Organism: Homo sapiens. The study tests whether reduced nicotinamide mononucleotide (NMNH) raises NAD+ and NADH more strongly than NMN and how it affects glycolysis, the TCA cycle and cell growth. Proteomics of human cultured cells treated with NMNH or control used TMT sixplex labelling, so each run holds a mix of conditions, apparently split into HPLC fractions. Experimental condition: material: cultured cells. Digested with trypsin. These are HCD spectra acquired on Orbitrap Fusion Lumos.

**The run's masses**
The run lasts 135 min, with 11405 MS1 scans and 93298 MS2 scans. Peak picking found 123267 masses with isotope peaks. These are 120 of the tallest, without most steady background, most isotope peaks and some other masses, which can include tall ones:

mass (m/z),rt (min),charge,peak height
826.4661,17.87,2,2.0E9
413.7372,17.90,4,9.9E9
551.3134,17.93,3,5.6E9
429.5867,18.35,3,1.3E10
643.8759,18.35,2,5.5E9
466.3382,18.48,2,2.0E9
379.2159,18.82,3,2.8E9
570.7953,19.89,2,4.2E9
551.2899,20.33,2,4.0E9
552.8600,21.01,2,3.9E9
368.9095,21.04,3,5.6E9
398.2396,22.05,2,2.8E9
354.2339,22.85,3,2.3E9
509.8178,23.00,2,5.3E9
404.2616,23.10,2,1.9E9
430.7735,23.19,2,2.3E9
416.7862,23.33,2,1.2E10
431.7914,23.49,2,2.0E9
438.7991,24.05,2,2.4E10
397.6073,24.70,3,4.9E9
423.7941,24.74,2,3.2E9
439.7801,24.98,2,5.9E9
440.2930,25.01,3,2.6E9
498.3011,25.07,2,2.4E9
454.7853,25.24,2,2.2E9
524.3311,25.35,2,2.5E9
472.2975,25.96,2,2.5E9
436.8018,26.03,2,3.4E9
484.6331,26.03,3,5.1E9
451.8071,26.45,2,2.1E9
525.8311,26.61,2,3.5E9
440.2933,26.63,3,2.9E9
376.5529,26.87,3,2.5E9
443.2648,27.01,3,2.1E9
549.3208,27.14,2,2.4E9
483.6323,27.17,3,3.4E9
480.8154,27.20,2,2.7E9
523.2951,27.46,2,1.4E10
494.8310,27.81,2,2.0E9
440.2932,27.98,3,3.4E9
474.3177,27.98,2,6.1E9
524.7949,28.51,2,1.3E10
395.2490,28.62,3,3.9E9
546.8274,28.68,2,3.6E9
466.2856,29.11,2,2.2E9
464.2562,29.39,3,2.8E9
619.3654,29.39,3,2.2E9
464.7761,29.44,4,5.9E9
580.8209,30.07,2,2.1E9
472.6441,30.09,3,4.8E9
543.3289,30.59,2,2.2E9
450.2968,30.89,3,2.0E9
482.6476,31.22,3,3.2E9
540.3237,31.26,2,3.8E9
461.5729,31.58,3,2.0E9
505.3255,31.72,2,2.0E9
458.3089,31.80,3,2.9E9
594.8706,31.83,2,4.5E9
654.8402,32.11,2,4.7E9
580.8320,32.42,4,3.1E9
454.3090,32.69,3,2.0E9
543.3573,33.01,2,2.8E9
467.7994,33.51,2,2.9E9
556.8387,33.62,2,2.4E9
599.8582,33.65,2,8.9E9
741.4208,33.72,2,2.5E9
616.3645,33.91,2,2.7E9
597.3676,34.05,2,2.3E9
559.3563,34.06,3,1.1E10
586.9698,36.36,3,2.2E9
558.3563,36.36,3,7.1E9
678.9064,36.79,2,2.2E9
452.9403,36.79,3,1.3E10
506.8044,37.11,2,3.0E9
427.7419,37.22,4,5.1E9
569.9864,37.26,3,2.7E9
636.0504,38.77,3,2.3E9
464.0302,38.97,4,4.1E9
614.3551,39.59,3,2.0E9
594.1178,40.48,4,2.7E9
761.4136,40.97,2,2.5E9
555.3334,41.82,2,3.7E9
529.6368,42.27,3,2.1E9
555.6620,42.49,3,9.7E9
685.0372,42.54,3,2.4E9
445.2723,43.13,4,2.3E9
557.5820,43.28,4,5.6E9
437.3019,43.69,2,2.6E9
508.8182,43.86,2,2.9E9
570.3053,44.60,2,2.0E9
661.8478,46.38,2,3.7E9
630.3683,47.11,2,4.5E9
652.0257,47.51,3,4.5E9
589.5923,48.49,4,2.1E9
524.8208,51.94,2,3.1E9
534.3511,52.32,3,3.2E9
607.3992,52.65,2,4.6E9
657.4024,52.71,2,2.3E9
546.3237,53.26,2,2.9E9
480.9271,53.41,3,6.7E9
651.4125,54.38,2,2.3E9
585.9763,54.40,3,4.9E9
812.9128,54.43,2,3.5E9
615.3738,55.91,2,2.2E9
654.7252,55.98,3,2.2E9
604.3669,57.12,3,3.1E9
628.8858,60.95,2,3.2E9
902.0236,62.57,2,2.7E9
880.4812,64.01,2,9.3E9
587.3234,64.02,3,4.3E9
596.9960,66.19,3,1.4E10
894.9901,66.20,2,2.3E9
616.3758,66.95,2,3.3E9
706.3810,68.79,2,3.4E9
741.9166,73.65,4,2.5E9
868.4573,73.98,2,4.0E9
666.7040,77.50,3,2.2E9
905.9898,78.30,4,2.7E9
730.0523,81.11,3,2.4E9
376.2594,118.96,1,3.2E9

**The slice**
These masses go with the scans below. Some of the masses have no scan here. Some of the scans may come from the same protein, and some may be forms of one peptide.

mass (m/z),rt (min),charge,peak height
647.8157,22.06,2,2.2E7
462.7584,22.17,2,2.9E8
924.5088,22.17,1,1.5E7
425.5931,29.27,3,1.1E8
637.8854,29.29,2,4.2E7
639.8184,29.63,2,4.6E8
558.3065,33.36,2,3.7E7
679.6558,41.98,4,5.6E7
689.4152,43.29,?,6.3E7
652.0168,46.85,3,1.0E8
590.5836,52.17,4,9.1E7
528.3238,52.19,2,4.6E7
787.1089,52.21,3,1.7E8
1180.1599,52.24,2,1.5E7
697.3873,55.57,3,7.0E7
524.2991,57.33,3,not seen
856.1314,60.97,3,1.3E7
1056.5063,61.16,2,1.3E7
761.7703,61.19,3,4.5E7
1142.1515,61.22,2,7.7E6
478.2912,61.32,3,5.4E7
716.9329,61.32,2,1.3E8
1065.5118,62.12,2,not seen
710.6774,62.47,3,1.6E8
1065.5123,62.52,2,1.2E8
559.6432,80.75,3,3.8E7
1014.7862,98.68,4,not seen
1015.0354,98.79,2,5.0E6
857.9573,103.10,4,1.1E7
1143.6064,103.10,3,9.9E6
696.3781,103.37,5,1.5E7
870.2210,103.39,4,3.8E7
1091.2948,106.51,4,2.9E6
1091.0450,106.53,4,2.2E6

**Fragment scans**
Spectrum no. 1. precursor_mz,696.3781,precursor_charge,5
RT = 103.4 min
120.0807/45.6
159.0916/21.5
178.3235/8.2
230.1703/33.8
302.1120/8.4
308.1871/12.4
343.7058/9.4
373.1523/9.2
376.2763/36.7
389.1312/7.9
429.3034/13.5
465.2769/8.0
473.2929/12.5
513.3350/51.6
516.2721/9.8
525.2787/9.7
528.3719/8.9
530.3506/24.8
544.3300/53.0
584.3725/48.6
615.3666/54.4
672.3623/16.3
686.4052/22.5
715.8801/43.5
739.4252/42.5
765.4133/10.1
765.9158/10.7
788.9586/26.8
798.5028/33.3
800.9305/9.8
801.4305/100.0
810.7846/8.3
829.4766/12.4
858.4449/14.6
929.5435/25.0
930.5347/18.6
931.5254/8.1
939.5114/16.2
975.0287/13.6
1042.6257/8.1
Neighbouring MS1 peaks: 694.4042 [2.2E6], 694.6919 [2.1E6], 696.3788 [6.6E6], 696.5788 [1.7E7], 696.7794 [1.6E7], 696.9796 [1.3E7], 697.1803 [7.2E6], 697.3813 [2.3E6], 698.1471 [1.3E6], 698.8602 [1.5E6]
Fragment matches: 376.2763 (y(1)), 513.3350 (y(2)), 584.3725 (y(3)), 798.5028 (y(5)), 929.5435 (y(6)), 465.2769 (y(6)^2), 1042.6257 (y(7)), 672.3623 (y(10)^2), 715.8801 (y(11)^2), 765.4133 (y(12)^2), 800.9305 (y(13)^2), 858.4449 (y(14)^2), 473.2929 (b(3)), 544.3300 (b(4)), 615.3666 (b(5)), 686.4052 (b(6)), 801.4305 (b(7)), 739.4252 (b(11)^2), 788.9586 (b(12)^2), 939.5114 (b(14)^2), 975.0287 (b(15)^2), 302.1120 (internal-WD), 373.1523 (internal-WDA), 389.1312 (internal-SGDE), 429.3034 (internal-AK[TMT6plex]), 528.3719 (internal-AK[TMT6plex]V), 530.3506 (internal-TAK[TMT6plex]), 120.0807 (imm(F)), 159.0916 (imm(W)), 230.1703 (whole tag), 765.9158 (y(12)^2 isotope)
Peptide matches:
  [TMT6plex]-AATAAADFTAK[TMT6plex]VWDAVSGDELMTLAHK[TMT6plex] | 0.99

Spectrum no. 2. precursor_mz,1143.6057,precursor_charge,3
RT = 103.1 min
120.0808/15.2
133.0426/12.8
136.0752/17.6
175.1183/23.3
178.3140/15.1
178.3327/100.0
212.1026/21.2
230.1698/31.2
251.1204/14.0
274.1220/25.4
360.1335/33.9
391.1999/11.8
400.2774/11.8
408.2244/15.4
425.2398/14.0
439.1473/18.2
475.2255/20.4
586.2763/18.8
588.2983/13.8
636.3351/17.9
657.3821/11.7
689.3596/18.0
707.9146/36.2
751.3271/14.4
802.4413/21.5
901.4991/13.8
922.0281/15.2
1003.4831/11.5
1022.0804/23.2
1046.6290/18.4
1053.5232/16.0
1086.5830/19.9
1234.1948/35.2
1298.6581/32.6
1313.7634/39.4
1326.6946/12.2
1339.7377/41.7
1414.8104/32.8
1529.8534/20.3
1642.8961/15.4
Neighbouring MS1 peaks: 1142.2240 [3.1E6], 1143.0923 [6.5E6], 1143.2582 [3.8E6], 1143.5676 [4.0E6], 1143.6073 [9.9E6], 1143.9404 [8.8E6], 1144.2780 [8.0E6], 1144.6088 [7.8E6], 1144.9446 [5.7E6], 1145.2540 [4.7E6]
Fragment matches: 175.1183 (y(1)), 1046.6290 (y(7)), 1313.7634 (y(10)), 657.3821 (y(10)^2), 1414.8104 (y(11)), 707.9146 (y(11)^2), 1529.8534 (y(12)), 922.0281 (y(15)^2), 1022.0804 (y(17)^2), 1234.1948 (y(21)^2), 1339.7377 (y(23)^2), 439.1473 (b(3)), 751.3271 (b(6)), 251.1204 (a(2)), 360.1335 (internal-C[Carbamidomethyl]AQ), 408.2244 (internal-PNPV), 425.2398 (internal-PVLD), 636.3351 (internal-PNPVLD), 120.0808 (imm(F)), 133.0426 (imm(C(cam))), 230.1698 (whole tag)
Peptide matches:
  FMC[Carbamidomethyl]AQLPNPVLDSISIIDTPGILSGEK[TMT6plex]QR | 0.90

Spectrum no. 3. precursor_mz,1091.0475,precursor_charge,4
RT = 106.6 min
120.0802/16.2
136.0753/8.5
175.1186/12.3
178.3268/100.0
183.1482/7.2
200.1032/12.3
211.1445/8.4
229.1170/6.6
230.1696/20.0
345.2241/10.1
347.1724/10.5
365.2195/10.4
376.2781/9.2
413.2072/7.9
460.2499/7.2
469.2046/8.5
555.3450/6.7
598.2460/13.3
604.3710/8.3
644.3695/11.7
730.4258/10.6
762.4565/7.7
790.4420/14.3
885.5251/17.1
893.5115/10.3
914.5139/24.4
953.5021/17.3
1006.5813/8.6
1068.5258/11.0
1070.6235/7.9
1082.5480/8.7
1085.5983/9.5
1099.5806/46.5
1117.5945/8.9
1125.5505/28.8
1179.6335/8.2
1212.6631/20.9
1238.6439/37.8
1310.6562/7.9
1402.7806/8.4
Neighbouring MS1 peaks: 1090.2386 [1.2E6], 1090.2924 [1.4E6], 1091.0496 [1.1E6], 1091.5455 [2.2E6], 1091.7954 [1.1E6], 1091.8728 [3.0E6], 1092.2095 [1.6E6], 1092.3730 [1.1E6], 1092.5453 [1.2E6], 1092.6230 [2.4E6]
Fragment matches: 175.1186 (y(1)), 345.2241 (y(3)), 460.2499 (y(4)), 644.3695 (y(6)), 1099.5806 (y(11)), 1212.6631 (y(12)), 604.3710 (b(4)), 790.4420 (b(5)), 953.5021 (b(6)), 1068.5258 (b(7)), 1125.5505 (b(8)), 1238.6439 (b(9)), 1082.5480 (y(11)-NH3), 183.1482 (internal-LP-CO), 211.1445 (internal-LP), 229.1170 (internal-DL), 469.2046 (internal-PENQ), 598.2460 (internal-PENQE), 120.0802 (imm(F)), 136.0753 (imm(Y)), 230.1696 (whole tag)
Peptide matches:
  [TMT6plex]-AFVGWYN[Deamidated]GLPENQELEPDLSC[Carbamidomethyl]DTAVILGQGNVALDVAR | 0.90

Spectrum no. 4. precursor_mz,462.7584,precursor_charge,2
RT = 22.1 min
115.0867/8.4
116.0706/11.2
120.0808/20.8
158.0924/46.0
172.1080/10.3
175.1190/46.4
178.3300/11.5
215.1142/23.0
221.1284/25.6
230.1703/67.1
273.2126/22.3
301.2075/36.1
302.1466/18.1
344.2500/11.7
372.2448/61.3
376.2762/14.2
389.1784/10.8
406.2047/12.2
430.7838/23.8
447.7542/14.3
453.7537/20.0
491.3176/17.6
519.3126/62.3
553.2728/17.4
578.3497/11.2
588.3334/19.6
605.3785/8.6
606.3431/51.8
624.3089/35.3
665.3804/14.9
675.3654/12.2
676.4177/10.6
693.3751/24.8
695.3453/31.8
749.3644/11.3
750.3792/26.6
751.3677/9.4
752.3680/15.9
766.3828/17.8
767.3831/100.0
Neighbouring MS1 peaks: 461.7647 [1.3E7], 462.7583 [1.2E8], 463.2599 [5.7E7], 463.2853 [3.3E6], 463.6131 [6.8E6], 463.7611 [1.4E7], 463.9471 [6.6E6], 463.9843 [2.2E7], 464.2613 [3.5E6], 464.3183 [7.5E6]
Fragment matches: 175.1190 (y(1)), 406.2047 (y(4)), 553.2728 (y(5)), 624.3089 (y(6)), 301.2075 (b(1)), 372.2448 (b(2)), 519.3126 (b(3)), 606.3431 (b(4)), 693.3751 (b(5)), 158.0924 (y(1)-NH3), 215.1142 (y(2)-NH3), 302.1466 (y(3)-NH3), 389.1784 (y(4)-NH3), 588.3334 (b(4)-H2O), 675.3654 (b(5)-H2O), 273.2126 (a(1)), 344.2500 (a(2)), 491.3176 (a(3)), 578.3497 (a(4)), 665.3804 (a(5)), 453.7537 (p-H2O^2), 120.0808 (imm(F)), 230.1703 (whole tag)
Peptide matches:
  [TMT6plex]-AAFSSGR | 0.99

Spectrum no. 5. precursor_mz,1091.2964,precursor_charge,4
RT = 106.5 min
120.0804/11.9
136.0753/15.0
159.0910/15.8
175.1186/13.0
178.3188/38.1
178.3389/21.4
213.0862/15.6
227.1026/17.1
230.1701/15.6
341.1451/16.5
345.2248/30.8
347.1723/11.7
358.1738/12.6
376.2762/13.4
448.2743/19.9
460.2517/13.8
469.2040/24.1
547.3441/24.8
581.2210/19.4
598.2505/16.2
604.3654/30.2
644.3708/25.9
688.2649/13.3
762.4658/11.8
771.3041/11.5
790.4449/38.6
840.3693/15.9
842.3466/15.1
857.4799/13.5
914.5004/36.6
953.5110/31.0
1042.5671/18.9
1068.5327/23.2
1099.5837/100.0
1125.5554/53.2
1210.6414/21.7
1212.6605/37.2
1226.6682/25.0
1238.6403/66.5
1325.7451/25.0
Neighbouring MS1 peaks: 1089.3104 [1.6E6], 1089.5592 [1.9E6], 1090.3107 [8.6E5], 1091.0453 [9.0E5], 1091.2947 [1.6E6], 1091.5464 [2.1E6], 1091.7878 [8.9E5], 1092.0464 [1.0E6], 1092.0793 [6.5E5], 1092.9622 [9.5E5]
Fragment matches: 175.1186 (y(1)), 345.2248 (y(3)), 460.2517 (y(4)), 644.3708 (y(6)), 857.4799 (y(8)), 914.5004 (y(9)), 1042.5671 (y(10)), 1099.5837 (y(11)), 1212.6605 (y(12)), 1325.7451 (y(13)), 448.2743 (b(2)), 547.3441 (b(3)), 604.3654 (b(4)), 790.4449 (b(5)), 953.5110 (b(6)), 1068.5327 (b(7)), 1125.5554 (b(8)), 1238.6403 (b(9)), 1210.6414 (a(9)), 213.0862 (internal-PD), 227.1026 (internal-PE), 341.1451 (internal-PEN), 469.2040 (internal-PENQ), 120.0804 (imm(F)), 136.0753 (imm(Y)), 159.0910 (imm(W)), 230.1701 (whole tag)
Peptide matches:
  [TMT6plex]-AFVGWYN[Deamidated]GLPENQELEPDLSC[Carbamidomethyl]DTAVILGQGNVALDVAR as its M+1 isotope | 0.90

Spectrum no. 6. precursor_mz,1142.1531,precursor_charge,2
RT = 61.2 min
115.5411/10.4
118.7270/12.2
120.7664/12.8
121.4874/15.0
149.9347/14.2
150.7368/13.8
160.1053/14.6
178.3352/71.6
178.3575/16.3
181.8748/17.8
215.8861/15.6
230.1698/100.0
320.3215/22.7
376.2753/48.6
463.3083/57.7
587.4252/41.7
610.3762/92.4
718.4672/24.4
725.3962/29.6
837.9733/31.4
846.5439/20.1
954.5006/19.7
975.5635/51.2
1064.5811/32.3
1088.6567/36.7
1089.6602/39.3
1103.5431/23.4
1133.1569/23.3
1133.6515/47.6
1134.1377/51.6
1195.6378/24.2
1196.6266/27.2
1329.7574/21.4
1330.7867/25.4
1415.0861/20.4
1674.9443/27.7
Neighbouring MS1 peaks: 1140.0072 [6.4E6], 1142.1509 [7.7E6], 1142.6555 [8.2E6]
Fragment matches: 376.2753 (y(1)), 463.3083 (y(2)), 610.3762 (y(3)), 725.3962 (y(4)), 954.5006 (y(6)), 1195.6378 (y(8)), 587.4252 (b(1)), 718.4672 (b(2)), 846.5439 (b(3)), 975.5635 (b(4)), 1088.6567 (b(5)), 1133.1569 (p-H2O^2), 1133.6515 (p-NH3^2), 230.1698 (whole tag), 1089.6602 (b(5) isotope)
Peptide matches:
  [TMT6plex]-K[TMT6plex]MQELLQTQDFSK[TMT6plex] | 0.99

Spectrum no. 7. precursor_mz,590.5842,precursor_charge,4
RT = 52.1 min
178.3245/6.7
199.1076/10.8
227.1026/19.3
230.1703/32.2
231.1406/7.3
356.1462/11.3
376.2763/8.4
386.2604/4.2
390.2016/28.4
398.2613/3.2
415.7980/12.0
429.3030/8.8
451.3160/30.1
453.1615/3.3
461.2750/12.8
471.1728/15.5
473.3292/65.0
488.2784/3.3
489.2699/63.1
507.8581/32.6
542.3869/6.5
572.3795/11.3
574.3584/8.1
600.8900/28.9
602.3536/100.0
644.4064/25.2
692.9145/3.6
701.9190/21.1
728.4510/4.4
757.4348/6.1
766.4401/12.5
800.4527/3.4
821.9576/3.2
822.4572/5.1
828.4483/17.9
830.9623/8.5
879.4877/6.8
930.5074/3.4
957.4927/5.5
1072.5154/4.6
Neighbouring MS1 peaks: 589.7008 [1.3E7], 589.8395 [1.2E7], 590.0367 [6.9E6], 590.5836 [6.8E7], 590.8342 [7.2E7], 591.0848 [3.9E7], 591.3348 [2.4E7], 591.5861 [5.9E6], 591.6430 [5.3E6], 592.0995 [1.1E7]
Fragment matches: 376.2763 (y(1)), 473.3292 (y(2)), 415.7980 (y(3)^2), 451.3160 (y(4)^2), 507.8581 (y(5)^2), 572.3795 (y(6)^2), 600.8900 (y(7)^2), 644.4064 (y(8)^2), 701.9190 (y(9)^2), 766.4401 (y(10)^2), 830.9623 (y(11)^2), 879.4877 (y(12)^2), 390.2016 (b(1)), 489.2699 (b(2)), 602.3536 (b(3)), 828.4483 (b(5)), 957.4927 (b(6)), 1072.5154 (b(7)), 692.9145 (y(9)-H2O^2), 757.4348 (y(10)-H2O^2), 821.9576 (y(11)-H2O^2), 822.4572 (y(11)-NH3^2), 461.2750 (a(2)), 574.3584 (a(3)), 800.4527 (a(5)), 199.1076 (internal-PE-CO), 227.1026 (internal-PE), 356.1462 (internal-PEE), 429.3030 (internal-AK[TMT6plex]), 471.1728 (internal-PEED), 542.3869 (internal-LAK[TMT6plex]), 230.1703 (whole tag)
Peptide matches:
  [TMT6plex]-C[Carbamidomethyl]VLPEEDSGELAK[TMT6plex]PK[TMT6plex] | 0.99

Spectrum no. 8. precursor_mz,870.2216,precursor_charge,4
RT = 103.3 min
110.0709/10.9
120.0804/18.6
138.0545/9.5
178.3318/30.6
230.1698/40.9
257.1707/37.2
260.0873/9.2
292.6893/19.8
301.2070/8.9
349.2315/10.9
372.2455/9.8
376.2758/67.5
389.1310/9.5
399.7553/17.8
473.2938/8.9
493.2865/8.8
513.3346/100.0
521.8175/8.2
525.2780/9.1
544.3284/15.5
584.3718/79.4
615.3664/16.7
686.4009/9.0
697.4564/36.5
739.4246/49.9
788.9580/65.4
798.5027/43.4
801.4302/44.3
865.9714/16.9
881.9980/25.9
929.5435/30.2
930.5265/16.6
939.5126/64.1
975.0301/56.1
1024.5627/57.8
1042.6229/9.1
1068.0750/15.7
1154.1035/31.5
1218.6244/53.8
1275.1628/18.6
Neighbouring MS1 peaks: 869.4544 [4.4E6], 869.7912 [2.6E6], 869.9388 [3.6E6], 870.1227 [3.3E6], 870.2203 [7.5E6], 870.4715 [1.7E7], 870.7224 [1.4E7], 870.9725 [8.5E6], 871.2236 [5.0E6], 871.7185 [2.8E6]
Same neutral mass as scan 1, at another charge and at about the same time. Shared peaks include that scan's b(14)^2, b(15)^2, y(1), y(2), y(3), y(5), y(6) and y(7).
Fragment matches: 376.2758 (y(1)), 513.3346 (y(2)), 257.1707 (y(2)^2), 584.3718 (y(3)), 292.6893 (y(3)^2), 697.4564 (y(4)), 349.2315 (y(4)^2), 798.5027 (y(5)), 399.7553 (y(5)^2), 929.5435 (y(6)), 1042.6229 (y(7)), 521.8175 (y(7)^2), 301.2070 (b(1)), 372.2455 (b(2)), 473.2938 (b(3)), 544.3284 (b(4)), 615.3664 (b(5)), 686.4009 (b(6)), 801.4302 (b(7)), 739.4246 (b(11)^2), 788.9580 (b(12)^2), 881.9980 (b(13)^2), 939.5126 (b(14)^2), 975.0301 (b(15)^2), 1024.5627 (b(16)^2), 1068.0750 (b(17)^2), 1154.1035 (b(19)^2), 1218.6244 (b(20)^2), 1275.1628 (b(21)^2), 865.9714 (p-NH3^4), 260.0873 (internal-SGD), 389.1310 (internal-SGDE), 110.0709 (imm(H)), 120.0804 (imm(F)), 230.1698 (whole tag)
Peptide matches:
  [TMT6plex]-AATAAADFTAK[TMT6plex]VWDAVSGDELMTLAHK[TMT6plex] | 0.99

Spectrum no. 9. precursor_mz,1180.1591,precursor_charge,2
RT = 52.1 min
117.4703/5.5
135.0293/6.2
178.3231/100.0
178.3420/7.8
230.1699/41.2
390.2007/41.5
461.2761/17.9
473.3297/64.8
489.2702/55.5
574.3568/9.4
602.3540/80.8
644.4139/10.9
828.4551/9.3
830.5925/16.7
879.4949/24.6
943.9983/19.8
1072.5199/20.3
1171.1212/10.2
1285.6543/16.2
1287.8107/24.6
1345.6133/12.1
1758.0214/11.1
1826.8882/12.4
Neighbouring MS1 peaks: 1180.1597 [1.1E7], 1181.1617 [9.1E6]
Same neutral mass as scan 7, at another charge and at about the same time. The peaks in common include scan 7's b(1), b(2), b(3), b(5), b(7), y(2), y(8)^2 and y(12)^2.
Fragment matches: 473.3297 (y(2)), 830.5925 (y(3)), 1287.8107 (y(8)), 644.4139 (y(8)^2), 879.4949 (y(12)^2), 390.2007 (b(1)), 489.2702 (b(2)), 602.3540 (b(3)), 828.4551 (b(5)), 1072.5199 (b(7)), 1345.6133 (b(10)), 943.9983 (b(13)^2), 461.2761 (a(2)), 574.3568 (a(3)), 230.1699 (whole tag)
Peptide matches:
  [TMT6plex]-C[Carbamidomethyl]VLPEEDSGELAK[TMT6plex]PK[TMT6plex] | 0.99

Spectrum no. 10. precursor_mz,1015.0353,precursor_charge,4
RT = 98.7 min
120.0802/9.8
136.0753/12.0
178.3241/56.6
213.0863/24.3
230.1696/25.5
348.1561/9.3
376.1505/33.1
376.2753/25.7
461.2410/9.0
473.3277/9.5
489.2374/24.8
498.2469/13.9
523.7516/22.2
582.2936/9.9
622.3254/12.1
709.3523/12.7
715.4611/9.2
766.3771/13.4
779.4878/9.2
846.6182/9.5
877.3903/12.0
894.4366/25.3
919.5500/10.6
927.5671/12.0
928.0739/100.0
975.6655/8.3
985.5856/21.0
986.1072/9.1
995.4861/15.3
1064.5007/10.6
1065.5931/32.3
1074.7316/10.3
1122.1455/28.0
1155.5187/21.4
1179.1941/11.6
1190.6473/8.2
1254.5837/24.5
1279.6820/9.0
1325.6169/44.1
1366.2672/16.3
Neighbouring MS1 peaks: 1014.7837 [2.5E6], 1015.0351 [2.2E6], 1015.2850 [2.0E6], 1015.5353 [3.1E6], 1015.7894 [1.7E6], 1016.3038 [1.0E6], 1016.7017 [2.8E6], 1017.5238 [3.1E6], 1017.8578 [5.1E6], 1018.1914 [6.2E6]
Fragment matches: 376.2753 (y(1)), 846.6182 (y(3)), 975.6655 (y(4)), 1074.7316 (y(5)), 715.4611 (y(8)^2), 779.4878 (y(9)^2), 928.0739 (y(12)^2), 985.5856 (y(13)^2), 1065.5931 (y(14)^2), 1122.1455 (y(15)^2), 1366.2672 (y(19)^2), 622.3254 (b(3)), 709.3523 (b(4)), 766.3771 (b(5)), 894.4366 (b(6)), 995.4861 (b(7)), 1155.5187 (b(8)), 1254.5837 (b(9)), 1325.6169 (b(10)), 919.5500 (y(12)-NH3^2), 213.0863 (internal-PD), 376.1505 (internal-PDY), 489.2374 (internal-PDYI), 120.0802 (imm(F)), 136.0753 (imm(Y)), 230.1696 (whole tag)
Peptide matches:
  [TMT6plex]-FMNSGQTC[Carbamidomethyl]VAPDYILC[Carbamidomethyl]DPSIQNQIVEK[TMT6plex]LK[TMT6plex] as its M+1 isotope | 0.99

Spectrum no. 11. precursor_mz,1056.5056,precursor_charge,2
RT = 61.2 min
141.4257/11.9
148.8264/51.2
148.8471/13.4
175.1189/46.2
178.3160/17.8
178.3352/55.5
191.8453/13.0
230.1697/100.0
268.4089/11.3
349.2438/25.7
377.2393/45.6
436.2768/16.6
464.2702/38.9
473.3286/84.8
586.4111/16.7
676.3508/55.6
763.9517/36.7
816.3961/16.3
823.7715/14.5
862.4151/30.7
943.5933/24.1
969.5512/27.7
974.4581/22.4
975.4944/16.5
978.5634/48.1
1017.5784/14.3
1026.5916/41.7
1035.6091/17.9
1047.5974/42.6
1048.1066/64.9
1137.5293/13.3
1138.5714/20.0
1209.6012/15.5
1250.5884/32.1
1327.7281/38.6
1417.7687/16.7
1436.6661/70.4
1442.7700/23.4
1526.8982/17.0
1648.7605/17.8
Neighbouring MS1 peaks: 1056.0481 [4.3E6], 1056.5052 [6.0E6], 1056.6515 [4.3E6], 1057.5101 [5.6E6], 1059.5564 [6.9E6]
Fragment matches: 175.1189 (y(1)), 816.3961 (y(8)), 974.4581 (y(10)), 1137.5293 (y(11)), 1250.5884 (y(12)), 1436.6661 (y(14)), 1648.7605 (y(16)), 377.2393 (b(1)), 464.2702 (b(2)), 676.3508 (b(4)), 862.4151 (b(6)), 975.4944 (b(7)), 1138.5714 (b(8)), 1209.6012 (b(9)), 349.2438 (a(1)), 436.2768 (a(2)), 230.1697 (whole tag)
Peptide matches:
  [TMT6plex]-FSPDGELYASGSED[Dehydrated]GTLR | 0.40
  [TMT6plex]-FSPDGELYASGSEDGT[Dehydrated]LR | 0.15
  [TMT6plex]-FSPDGELYASGS[Dehydrated]EDGTLR | 0.15
  [TMT6plex]-FSPDGELYASGSE[Dehydrated]DGTLR | 0.10
  another sequence or form | 0.20
These differ only in where the modification sits.

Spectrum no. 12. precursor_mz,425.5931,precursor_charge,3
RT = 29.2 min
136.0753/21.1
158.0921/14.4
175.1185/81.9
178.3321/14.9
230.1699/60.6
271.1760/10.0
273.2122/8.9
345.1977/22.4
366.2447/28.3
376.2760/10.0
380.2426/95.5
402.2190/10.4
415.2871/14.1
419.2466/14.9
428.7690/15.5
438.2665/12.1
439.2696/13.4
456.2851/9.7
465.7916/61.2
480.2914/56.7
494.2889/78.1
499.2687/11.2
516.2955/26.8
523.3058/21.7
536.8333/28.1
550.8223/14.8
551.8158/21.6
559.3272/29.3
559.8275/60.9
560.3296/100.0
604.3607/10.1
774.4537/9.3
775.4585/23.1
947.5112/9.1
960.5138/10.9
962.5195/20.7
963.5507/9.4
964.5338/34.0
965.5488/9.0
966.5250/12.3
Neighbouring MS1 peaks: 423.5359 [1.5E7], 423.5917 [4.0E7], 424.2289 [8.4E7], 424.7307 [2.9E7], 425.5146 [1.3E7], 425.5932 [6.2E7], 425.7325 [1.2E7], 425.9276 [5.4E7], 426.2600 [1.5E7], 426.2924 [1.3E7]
Fragment matches: 175.1185 (y(1)), 419.2466 (y(3)), 516.2955 (y(4)), 465.7916 (y(6)^2), 345.1977 (b(1)), 402.2190 (b(2)), 380.2426 (b(3)^2), 428.7690 (b(4)^2), 494.2889 (b(5)^2), 158.0921 (y(1)-NH3), 271.1760 (y(2)-NH3), 499.2687 (y(4)-NH3), 415.2871 (internal-GK[TMT6plex]), 230.1699 (whole tag)
Peptide matches:
  [TMT6plex]-DGK[TMT6plex]PMLR | 0.99

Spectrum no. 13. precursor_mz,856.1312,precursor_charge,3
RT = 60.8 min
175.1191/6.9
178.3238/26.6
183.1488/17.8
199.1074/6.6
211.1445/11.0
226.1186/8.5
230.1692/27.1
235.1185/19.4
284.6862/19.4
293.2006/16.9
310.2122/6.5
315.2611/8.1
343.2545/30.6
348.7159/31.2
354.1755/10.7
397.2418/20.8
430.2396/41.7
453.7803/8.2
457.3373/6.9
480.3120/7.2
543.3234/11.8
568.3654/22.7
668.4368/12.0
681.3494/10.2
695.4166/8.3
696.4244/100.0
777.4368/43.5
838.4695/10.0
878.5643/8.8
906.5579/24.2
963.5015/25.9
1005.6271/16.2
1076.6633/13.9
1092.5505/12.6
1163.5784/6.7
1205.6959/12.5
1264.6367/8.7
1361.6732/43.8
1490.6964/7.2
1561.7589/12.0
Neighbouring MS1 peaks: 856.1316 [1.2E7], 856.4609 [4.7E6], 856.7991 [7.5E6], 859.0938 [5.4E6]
Fragment matches: 175.1191 (y(1)), 430.2396 (y(4)), 543.3234 (y(5)), 777.4368 (y(7)), 963.5015 (y(9)), 1092.5505 (y(10)), 1163.5784 (y(11)), 1264.6367 (y(12)), 1361.6732 (y(13)), 681.3494 (y(13)^2), 1561.7589 (y(15)), 343.2545 (b(1)), 568.3654 (b(3)), 696.4244 (b(4)), 906.5579 (b(6)), 1005.6271 (b(7)), 1076.6633 (b(8)), 1205.6959 (b(9)), 315.2611 (a(1)), 878.5643 (a(6)), 183.1488 (internal-PL-CO), 199.1074 (internal-PT), 211.1445 (internal-PL), 226.1186 (internal-PQ), 235.1185 (internal-PH), 310.2122 (internal-PLV), 354.1755 (internal-PQQ), 230.1692 (whole tag)
Peptide matches:
  [TMT6plex]-LPQQPLVAEPTAEGEPHLPTGR | 0.99

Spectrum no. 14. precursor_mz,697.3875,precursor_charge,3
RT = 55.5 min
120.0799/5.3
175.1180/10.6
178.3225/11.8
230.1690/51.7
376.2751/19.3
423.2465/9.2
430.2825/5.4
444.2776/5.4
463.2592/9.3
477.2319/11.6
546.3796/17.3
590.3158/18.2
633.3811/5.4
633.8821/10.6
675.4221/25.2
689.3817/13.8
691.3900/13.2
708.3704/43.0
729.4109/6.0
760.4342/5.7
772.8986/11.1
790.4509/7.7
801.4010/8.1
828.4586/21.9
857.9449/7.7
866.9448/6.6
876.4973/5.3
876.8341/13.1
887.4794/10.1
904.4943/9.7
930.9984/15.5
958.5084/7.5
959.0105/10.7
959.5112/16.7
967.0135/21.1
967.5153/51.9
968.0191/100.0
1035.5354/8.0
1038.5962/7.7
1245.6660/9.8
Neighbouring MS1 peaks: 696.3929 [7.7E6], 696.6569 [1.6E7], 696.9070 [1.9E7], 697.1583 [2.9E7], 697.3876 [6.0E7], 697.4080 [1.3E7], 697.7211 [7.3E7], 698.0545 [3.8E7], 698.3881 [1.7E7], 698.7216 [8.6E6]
Fragment matches: 376.2751 (y(1)), 546.3796 (y(3)), 675.4221 (y(4)), 790.4509 (y(5)), 904.4943 (y(6)), 1035.5354 (y(7)), 1245.6660 (y(9)), 887.4794 (y(13)^2), 477.2319 (b(2)), 590.3158 (b(3)), 689.3817 (b(4)), 423.2465 (b(5)^2), 708.3704 (b(10)^2), 801.4010 (b(12)^2), 857.9449 (b(13)^2), 828.4586 (b(5)-NH3), 463.2592 (b(6)-NH3^2), 1038.5962 (b(7)-NH3), 691.3900 (p-H2O^3), 230.1690 (whole tag)
Peptide matches:
  [TMT6plex]-SC[Carbamidomethyl]LVRPLMNDEGLK[TMT6plex] | 0.99

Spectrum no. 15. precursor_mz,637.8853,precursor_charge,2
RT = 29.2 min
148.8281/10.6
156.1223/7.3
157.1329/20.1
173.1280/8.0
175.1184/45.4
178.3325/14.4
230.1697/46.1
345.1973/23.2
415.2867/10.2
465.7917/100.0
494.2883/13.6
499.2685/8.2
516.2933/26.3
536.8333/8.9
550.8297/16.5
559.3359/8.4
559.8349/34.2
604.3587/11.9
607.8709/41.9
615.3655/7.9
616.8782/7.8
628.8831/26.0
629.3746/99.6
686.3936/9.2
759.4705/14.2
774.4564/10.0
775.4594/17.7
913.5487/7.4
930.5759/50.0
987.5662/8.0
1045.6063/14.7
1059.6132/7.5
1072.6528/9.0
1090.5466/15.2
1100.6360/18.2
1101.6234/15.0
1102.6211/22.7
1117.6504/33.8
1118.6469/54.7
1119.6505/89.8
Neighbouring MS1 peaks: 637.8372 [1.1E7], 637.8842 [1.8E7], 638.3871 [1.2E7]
Same neutral mass as scan 12, in a different charge state and at about the same time. Shared peaks include that scan's b(1), b(5)^2, y(1), y(4) and y(6)^2.
Fragment matches: 175.1184 (y(1)), 516.2933 (y(4)), 930.5759 (y(6)), 465.7917 (y(6)^2), 345.1973 (b(1)), 759.4705 (b(3)), 987.5662 (b(5)), 494.2883 (b(5)^2), 1100.6360 (b(6)), 550.8297 (b(6)^2), 499.2685 (y(4)-NH3), 913.5487 (y(6)-NH3), 1072.6528 (a(6)), 628.8831 (p-H2O^2), 629.3746 (p-NH3^2), 415.2867 (internal-GK[TMT6plex]), 230.1697 (whole tag)
Peptide matches:
  [TMT6plex]-DGK[TMT6plex]PMLR | 0.70
  another sequence or form | 0.30

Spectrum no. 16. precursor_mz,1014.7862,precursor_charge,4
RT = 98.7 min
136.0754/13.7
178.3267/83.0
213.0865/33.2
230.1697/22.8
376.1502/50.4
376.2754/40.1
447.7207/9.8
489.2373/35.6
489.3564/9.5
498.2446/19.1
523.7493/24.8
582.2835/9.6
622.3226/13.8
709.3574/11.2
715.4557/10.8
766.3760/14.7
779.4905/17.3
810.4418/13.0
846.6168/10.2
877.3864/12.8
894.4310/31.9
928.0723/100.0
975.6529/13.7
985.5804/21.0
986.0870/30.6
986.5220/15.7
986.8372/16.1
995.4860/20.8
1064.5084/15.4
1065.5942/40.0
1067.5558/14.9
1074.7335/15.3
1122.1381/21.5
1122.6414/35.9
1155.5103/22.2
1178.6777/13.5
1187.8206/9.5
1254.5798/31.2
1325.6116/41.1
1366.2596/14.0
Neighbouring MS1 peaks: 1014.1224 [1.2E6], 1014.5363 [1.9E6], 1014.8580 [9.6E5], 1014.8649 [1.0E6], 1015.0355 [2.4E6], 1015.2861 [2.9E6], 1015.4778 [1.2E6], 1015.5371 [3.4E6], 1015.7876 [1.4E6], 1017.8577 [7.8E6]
Fragment matches: 376.2754 (y(1)), 489.3564 (y(2)), 846.6168 (y(3)), 975.6529 (y(4)), 1074.7335 (y(5)), 1187.8206 (y(6)), 715.4557 (y(8)^2), 779.4905 (y(9)^2), 928.0723 (y(12)^2), 985.5804 (y(13)^2), 1065.5942 (y(14)^2), 1122.1381 (y(15)^2), 1178.6777 (y(16)^2), 1366.2596 (y(19)^2), 622.3226 (b(3)), 709.3574 (b(4)), 766.3760 (b(5)), 894.4310 (b(6)), 995.4860 (b(7)), 1155.5103 (b(8)), 1254.5798 (b(9)), 1325.6116 (b(10)), 213.0865 (internal-PD), 376.1502 (internal-PDY), 489.2373 (internal-PDYI), 136.0754 (imm(Y)), 230.1697 (whole tag), 986.0870 (y(13)^2 isotope), 1122.6414 (y(15)^2 isotope)
Peptide matches:
  [TMT6plex]-FMNSGQTC[Carbamidomethyl]VAPDYILC[Carbamidomethyl]DPSIQNQIVEK[TMT6plex]LK[TMT6plex] | 0.99

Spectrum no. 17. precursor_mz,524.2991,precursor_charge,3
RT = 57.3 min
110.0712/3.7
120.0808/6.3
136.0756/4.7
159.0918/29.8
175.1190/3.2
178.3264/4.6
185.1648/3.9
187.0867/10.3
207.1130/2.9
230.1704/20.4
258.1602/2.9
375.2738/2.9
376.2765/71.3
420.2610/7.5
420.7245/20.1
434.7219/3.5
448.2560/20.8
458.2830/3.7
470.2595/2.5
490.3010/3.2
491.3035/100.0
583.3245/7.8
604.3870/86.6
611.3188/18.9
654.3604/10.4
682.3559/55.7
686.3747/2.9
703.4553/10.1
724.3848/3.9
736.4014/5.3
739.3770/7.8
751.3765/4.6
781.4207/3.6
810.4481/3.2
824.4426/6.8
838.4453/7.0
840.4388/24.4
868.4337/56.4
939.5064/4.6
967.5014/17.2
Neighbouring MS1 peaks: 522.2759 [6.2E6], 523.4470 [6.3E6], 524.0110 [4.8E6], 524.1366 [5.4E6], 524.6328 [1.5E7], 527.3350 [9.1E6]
Fragment matches: 376.2765 (y(1)), 491.3035 (y(2)), 604.3870 (y(3)), 703.4553 (y(4)), 490.3010 (y(6)^2), 868.4337 (b(5)), 967.5014 (b(6)), 136.0756 (imm(Y)), 230.1704 (whole tag)
Peptide matches:
  [TMT6plex]-TTC[Carbamidomethyl]YLVIDK[TMT6plex] | 0.30
  another sequence or form | 0.70

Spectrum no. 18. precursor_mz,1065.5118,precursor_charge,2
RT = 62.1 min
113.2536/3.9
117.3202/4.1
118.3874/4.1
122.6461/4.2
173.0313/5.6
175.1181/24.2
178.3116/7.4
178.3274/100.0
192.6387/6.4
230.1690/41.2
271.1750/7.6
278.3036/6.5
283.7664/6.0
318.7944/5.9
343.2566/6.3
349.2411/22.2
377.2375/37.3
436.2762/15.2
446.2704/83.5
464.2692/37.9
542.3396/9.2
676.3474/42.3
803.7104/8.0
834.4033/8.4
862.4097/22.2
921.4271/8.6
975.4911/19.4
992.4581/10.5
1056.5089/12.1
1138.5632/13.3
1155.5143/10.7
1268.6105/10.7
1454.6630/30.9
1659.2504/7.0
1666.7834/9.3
Fragment matches: 175.1181 (y(1)), 446.2704 (y(4)), 834.4033 (y(8)), 921.4271 (y(9)), 992.4581 (y(10)), 1155.5143 (y(11)), 1268.6105 (y(12)), 1454.6630 (y(14)), 377.2375 (b(1)), 464.2692 (b(2)), 676.3474 (b(4)), 862.4097 (b(6)), 975.4911 (b(7)), 1138.5632 (b(8)), 271.1750 (y(2)-NH3), 349.2411 (a(1)), 436.2762 (a(2)), 1056.5089 (p-H2O^2), 230.1690 (whole tag)
Peptide matches:
  [TMT6plex]-FSPDGELYASGSEDGTLR | 0.99

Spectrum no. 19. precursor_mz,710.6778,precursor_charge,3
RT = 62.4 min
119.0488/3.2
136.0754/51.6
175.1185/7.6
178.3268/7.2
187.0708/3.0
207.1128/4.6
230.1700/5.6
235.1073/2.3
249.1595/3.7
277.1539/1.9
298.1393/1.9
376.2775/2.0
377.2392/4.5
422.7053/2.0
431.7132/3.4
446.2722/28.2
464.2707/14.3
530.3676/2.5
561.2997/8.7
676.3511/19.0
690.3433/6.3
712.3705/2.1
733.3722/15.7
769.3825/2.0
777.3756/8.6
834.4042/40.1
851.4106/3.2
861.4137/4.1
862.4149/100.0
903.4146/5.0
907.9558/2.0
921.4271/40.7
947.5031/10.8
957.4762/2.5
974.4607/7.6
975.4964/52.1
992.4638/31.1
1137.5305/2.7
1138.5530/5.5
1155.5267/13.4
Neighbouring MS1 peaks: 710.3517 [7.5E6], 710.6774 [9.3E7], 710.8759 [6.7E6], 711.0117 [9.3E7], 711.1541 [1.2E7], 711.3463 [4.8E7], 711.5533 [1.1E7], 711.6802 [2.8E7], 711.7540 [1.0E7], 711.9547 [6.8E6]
Same neutral mass as scan 18, in a different charge state and at about the same time. The peaks in common include that scan's b(6), b(7), b(8), y(1), y(4), y(9), y(10) and y(11).
Fragment matches: 175.1185 (y(1)), 446.2722 (y(4)), 561.2997 (y(5)), 690.3433 (y(6)), 777.3756 (y(7)), 921.4271 (y(9)), 992.4638 (y(10)), 1155.5267 (y(11)), 377.2392 (b(1)), 464.2707 (b(2)), 676.3511 (b(4)), 733.3722 (b(5)), 862.4149 (b(6)), 975.4964 (b(7)), 1138.5530 (b(8)), 903.4146 (y(9)-H2O), 974.4607 (y(10)-H2O), 947.5031 (a(7)), 187.0708 (internal-GE), 207.1128 (internal-YA-CO), 235.1073 (internal-YA), 249.1595 (internal-LY-CO), 277.1539 (internal-LY), 136.0754 (imm(Y)), 230.1700 (whole tag)
Peptide matches:
  [TMT6plex]-FSPDGELYASGSEDGTLR | 0.99

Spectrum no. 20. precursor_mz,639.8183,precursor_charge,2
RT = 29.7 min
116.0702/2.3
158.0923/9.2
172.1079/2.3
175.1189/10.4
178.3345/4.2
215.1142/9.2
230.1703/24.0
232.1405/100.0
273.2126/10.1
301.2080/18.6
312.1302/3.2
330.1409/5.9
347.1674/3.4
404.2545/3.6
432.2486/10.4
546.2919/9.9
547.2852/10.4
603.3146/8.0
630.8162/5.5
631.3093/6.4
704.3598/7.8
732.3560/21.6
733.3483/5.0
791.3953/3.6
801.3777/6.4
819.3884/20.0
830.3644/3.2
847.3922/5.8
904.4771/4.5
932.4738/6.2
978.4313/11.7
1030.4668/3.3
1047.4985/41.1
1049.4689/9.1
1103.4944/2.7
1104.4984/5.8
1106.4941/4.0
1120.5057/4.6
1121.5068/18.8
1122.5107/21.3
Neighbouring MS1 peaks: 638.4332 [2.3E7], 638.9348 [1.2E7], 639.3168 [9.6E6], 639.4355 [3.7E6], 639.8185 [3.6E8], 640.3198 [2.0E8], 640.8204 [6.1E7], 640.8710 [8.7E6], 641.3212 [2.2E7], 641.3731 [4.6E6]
Fragment matches: 175.1189 (y(1)), 232.1405 (y(2)), 347.1674 (y(3)), 547.2852 (y(5)), 733.3483 (y(7)), 847.3922 (y(8)), 978.4313 (y(9)), 301.2080 (b(1)), 432.2486 (b(2)), 546.2919 (b(3)), 603.3146 (b(4)), 732.3560 (b(5)), 819.3884 (b(6)), 932.4738 (b(7)), 1047.4985 (b(8)), 158.0923 (y(1)-NH3), 215.1142 (y(2)-NH3), 330.1409 (y(3)-NH3), 830.3644 (y(8)-NH3), 801.3777 (b(6)-H2O), 1030.4668 (b(8)-NH3), 273.2126 (a(1)), 404.2545 (a(2)), 704.3598 (a(5)), 791.3953 (a(6)), 904.4771 (a(7)), 630.8162 (p-H2O^2), 631.3093 (p-NH3^2), 230.1703 (whole tag)
Peptide matches:
  [TMT6plex]-AMNGESLDGR | 0.99

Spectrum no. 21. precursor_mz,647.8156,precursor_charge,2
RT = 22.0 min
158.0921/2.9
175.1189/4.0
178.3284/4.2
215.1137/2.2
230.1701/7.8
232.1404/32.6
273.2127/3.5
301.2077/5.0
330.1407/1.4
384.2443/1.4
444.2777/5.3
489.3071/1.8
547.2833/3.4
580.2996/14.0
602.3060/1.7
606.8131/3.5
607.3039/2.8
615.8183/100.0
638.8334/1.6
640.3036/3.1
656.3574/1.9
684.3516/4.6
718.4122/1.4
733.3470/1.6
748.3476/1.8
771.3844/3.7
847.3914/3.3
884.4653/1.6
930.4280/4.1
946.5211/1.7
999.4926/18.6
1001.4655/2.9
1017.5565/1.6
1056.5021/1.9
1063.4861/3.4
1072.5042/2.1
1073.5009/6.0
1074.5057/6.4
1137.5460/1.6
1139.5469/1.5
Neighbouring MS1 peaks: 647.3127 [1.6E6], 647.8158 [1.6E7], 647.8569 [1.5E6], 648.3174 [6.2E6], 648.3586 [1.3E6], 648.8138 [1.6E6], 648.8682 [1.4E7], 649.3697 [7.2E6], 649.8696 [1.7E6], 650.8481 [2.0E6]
Against scan 20, this peptide measures about 15.99 Da heavier. Shared peaks include scan 20's b(1), y(1), y(2), y(5), y(7) and y(8). Shifted by that mass: scan 20's b(5) to 748.3476, b(8) to 1063.4861.
Fragment matches: 175.1189 (y(1)), 232.1404 (y(2)), 547.2833 (y(5)), 733.3470 (y(7)), 847.3914 (y(8)), 301.2077 (b(1)), 748.3476 (b(5)), 1063.4861 (b(8)), 158.0921 (y(1)-NH3), 215.1137 (y(2)-NH3), 330.1407 (y(3)-NH3), 930.4280 (y(9)-CH4SO), 384.2443 (b(2)-CH4SO), 684.3516 (b(5)-CH4SO), 771.3844 (b(6)-CH4SO), 884.4653 (b(7)-CH4SO), 999.4926 (b(8)-CH4SO), 273.2127 (a(1)), 615.8183 (p-CH4SO^2), 230.1701 (whole tag)
Peptide matches:
  [TMT6plex]-AM[Oxidation]NGESLDGR | 0.99

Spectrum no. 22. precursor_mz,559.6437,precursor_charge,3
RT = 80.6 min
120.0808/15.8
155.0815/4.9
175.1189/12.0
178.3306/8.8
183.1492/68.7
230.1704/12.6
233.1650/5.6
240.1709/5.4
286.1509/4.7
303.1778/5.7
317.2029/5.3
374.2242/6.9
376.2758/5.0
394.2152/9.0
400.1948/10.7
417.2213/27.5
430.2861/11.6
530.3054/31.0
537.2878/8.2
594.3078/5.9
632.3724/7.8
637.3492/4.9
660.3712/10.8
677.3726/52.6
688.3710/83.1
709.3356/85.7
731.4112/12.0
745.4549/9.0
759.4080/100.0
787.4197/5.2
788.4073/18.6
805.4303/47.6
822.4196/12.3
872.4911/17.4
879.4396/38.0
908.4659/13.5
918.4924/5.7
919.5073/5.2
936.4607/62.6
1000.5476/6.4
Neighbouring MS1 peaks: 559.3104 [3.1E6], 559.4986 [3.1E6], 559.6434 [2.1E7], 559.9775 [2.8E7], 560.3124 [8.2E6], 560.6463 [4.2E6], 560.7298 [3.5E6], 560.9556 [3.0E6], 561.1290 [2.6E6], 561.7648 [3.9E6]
Fragment matches: 175.1189 (y(1)), 303.1778 (y(2)), 417.2213 (y(3)), 530.3054 (y(4)), 677.3726 (y(5)), 805.4303 (y(6)), 317.2029 (b(1)), 430.2861 (b(2)), 688.3710 (b(4)), 759.4080 (b(5)), 872.4911 (b(6)), 1000.5476 (b(7)), 286.1509 (y(2)-NH3), 400.1948 (y(3)-NH3), 788.4073 (y(6)-NH3), 731.4112 (a(5)), 120.0808 (imm(F)), 230.1704 (whole tag)
Peptide matches:
  [TMT6plex]-SLEEAIQFINQR | 0.99

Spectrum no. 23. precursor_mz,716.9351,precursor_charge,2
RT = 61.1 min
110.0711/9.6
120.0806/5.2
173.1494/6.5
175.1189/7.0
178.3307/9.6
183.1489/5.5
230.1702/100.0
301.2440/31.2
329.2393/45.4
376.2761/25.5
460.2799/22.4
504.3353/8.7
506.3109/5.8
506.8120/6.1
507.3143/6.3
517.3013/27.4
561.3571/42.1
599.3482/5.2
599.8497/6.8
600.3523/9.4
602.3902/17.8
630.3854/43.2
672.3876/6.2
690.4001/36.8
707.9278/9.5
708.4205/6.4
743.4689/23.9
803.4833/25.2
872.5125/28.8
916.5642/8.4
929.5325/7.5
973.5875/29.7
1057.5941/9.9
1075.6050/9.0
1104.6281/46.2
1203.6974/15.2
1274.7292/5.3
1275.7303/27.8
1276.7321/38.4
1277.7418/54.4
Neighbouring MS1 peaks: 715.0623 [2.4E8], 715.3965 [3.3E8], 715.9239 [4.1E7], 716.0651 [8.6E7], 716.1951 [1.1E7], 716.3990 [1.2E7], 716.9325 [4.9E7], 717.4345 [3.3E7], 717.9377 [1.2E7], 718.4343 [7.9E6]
Fragment matches: 376.2761 (y(1)), 504.3353 (y(2)), 561.3571 (y(3)), 690.4001 (y(4)), 803.4833 (y(5)), 916.5642 (y(6)), 973.5875 (y(7)), 1104.6281 (y(8)), 329.2393 (b(1)), 460.2799 (b(2)), 517.3013 (b(3)), 630.3854 (b(4)), 743.4689 (b(5)), 872.5125 (b(6)), 929.5325 (b(7)), 1057.5941 (b(8)), 672.3876 (y(4)-H2O), 301.2440 (a(1)), 602.3902 (a(4)), 707.9278 (p-H2O^2), 708.4205 (p-NH3^2), 230.1702 (whole tag)
Peptide matches:
  [TMT6plex]-VMGLIEGQK[TMT6plex] | 0.99

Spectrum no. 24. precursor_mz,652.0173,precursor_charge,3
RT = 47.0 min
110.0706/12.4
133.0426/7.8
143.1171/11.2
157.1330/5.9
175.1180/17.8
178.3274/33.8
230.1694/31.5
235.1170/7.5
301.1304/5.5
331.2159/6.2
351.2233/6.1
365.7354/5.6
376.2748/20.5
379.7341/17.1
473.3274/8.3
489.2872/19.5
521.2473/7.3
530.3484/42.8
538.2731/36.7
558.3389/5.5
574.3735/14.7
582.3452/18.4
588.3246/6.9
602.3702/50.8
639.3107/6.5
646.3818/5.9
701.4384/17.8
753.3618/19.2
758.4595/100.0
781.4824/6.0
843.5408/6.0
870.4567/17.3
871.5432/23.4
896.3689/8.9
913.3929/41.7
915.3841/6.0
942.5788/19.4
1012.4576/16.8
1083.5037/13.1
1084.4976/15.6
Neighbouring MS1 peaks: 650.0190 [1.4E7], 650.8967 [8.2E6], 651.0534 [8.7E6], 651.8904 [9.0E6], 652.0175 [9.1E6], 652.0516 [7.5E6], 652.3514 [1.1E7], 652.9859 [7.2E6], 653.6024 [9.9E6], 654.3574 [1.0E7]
Fragment matches: 175.1180 (y(1)), 538.2731 (y(4)), 753.3618 (y(6)), 913.3929 (y(7)), 1012.4576 (y(8)), 1083.5037 (y(9)), 331.2159 (b(1)), 489.2872 (b(3)), 602.3702 (b(4)), 701.4384 (b(5)), 758.4595 (b(6)), 871.5432 (b(7)), 942.5788 (b(8)), 521.2473 (y(4)-NH3), 896.3689 (y(7)-NH3), 574.3735 (a(4)), 235.1170 (internal-PH), 110.0706 (imm(H)), 133.0426 (imm(C(cam))), 230.1694 (whole tag), 1084.4976 (y(9) isotope)
Peptide matches:
  [TMT6plex]-TTGLVGLAVC[Carbamidomethyl]NTPHER | 0.99

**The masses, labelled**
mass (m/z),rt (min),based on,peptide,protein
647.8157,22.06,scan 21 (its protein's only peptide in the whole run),[TMT6plex]-AM[Oxidation]NGESLDGR,RBM3 (rests on one peptide)
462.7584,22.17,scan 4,[TMT6plex]-AAFSSGR,ALDH3A1
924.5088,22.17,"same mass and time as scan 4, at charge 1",[TMT6plex]-AAFSSGR,ALDH3A1
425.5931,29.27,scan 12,[TMT6plex]-DGK[TMT6plex]PMLR,STRAP
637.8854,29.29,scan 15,[TMT6plex]-DGK[TMT6plex]PMLR (uncertain),"STRAP, if the peptide is right"
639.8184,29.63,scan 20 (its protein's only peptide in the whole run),[TMT6plex]-AMNGESLDGR,RBM3 (rests on one peptide)
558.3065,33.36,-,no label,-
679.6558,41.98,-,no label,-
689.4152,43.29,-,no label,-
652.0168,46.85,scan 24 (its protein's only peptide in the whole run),[TMT6plex]-TTGLVGLAVC[Carbamidomethyl]NTPHER,NDUFA5 (rests on one peptide)
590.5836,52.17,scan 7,[TMT6plex]-C[Carbamidomethyl]VLPEEDSGELAK[TMT6plex]PK[TMT6plex],STRAP
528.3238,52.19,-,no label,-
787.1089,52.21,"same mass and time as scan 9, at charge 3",[TMT6plex]-C[Carbamidomethyl]VLPEEDSGELAK[TMT6plex]PK[TMT6plex],STRAP
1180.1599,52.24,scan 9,[TMT6plex]-C[Carbamidomethyl]VLPEEDSGELAK[TMT6plex]PK[TMT6plex],STRAP
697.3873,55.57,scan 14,[TMT6plex]-SC[Carbamidomethyl]LVRPLMNDEGLK[TMT6plex],ALDH3A1
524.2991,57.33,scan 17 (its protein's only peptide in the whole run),[TMT6plex]-TTC[Carbamidomethyl]YLVIDK[TMT6plex] (only a guess),"AOAH, if the peptide is right (rests on one peptide)"
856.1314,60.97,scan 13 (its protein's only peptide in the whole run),[TMT6plex]-LPQQPLVAEPTAEGEPHLPTGR,TMCO4 (rests on one peptide)
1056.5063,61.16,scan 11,[TMT6plex]-FSPDGELYASGSED[Dehydrated]GTLR (site uncertain),STRAP
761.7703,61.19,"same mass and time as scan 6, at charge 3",[TMT6plex]-K[TMT6plex]MQELLQTQDFSK[TMT6plex],EHD1
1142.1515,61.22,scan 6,[TMT6plex]-K[TMT6plex]MQELLQTQDFSK[TMT6plex],EHD1
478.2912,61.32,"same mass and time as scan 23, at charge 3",[TMT6plex]-VMGLIEGQK[TMT6plex],ALDH3A1
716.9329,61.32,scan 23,[TMT6plex]-VMGLIEGQK[TMT6plex],ALDH3A1
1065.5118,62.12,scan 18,[TMT6plex]-FSPDGELYASGSEDGTLR,STRAP
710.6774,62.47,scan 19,[TMT6plex]-FSPDGELYASGSEDGTLR,STRAP
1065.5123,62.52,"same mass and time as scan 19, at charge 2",[TMT6plex]-FSPDGELYASGSEDGTLR,STRAP
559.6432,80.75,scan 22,[TMT6plex]-SLEEAIQFINQR,ALDH3A1
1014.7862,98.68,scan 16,[TMT6plex]-FMNSGQTC[Carbamidomethyl]VAPDYILC[Carbamidomethyl]DPSIQNQIVEK[TMT6plex]LK[TMT6plex],ALDH3A1
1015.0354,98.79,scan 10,[TMT6plex]-FMNSGQTC[Carbamidomethyl]VAPDYILC[Carbamidomethyl]DPSIQNQIVEK[TMT6plex]LK[TMT6plex] as its M+1 isotope,ALDH3A1
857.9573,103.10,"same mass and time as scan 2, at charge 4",FMC[Carbamidomethyl]AQLPNPVLDSISIIDTPGILSGEK[TMT6plex]QR,EHD1
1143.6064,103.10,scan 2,FMC[Carbamidomethyl]AQLPNPVLDSISIIDTPGILSGEK[TMT6plex]QR,EHD1
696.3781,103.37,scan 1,[TMT6plex]-AATAAADFTAK[TMT6plex]VWDAVSGDELMTLAHK[TMT6plex],STRAP
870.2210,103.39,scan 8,[TMT6plex]-AATAAADFTAK[TMT6plex]VWDAVSGDELMTLAHK[TMT6plex],STRAP
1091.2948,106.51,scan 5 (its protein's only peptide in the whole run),[TMT6plex]-AFVGWYN[Deamidated]GLPENQELEPDLSC[Carbamidomethyl]DTAVILGQGNVALDVAR as its M+1 isotope,FDXR (rests on one peptide)
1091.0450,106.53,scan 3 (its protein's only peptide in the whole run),[TMT6plex]-AFVGWYN[Deamidated]GLPENQELEPDLSC[Carbamidomethyl]DTAVILGQGNVALDVAR,FDXR (rests on one peptide)

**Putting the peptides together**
- Scans 1, 7, 8, 9, 11, 12, 18 and 19: 4 peptides of Serine-threonine kinase receptor-associated protein (STRAP, Q9Y3F4). These scans cover residues 38-44, 74-100, 273-290 and 305-319 of its 350 residues. Scan 15 may belong here too.
- Scans 2 and 6: 2 peptides of EH domain-containing protein 1 (EHD1, Q9H4M9). These scans cover residues 136-164 and 358-370 of its 534 residues.
- Scans 4, 10, 14, 16, 22 and 23: 5 peptides of Aldehyde dehydrogenase, dimeric NADP-preferring (ALDH3A1, P30838). These scans cover residues 13-19, 237-265, 294-302, 347-358 and 427-440 of its 453 residues.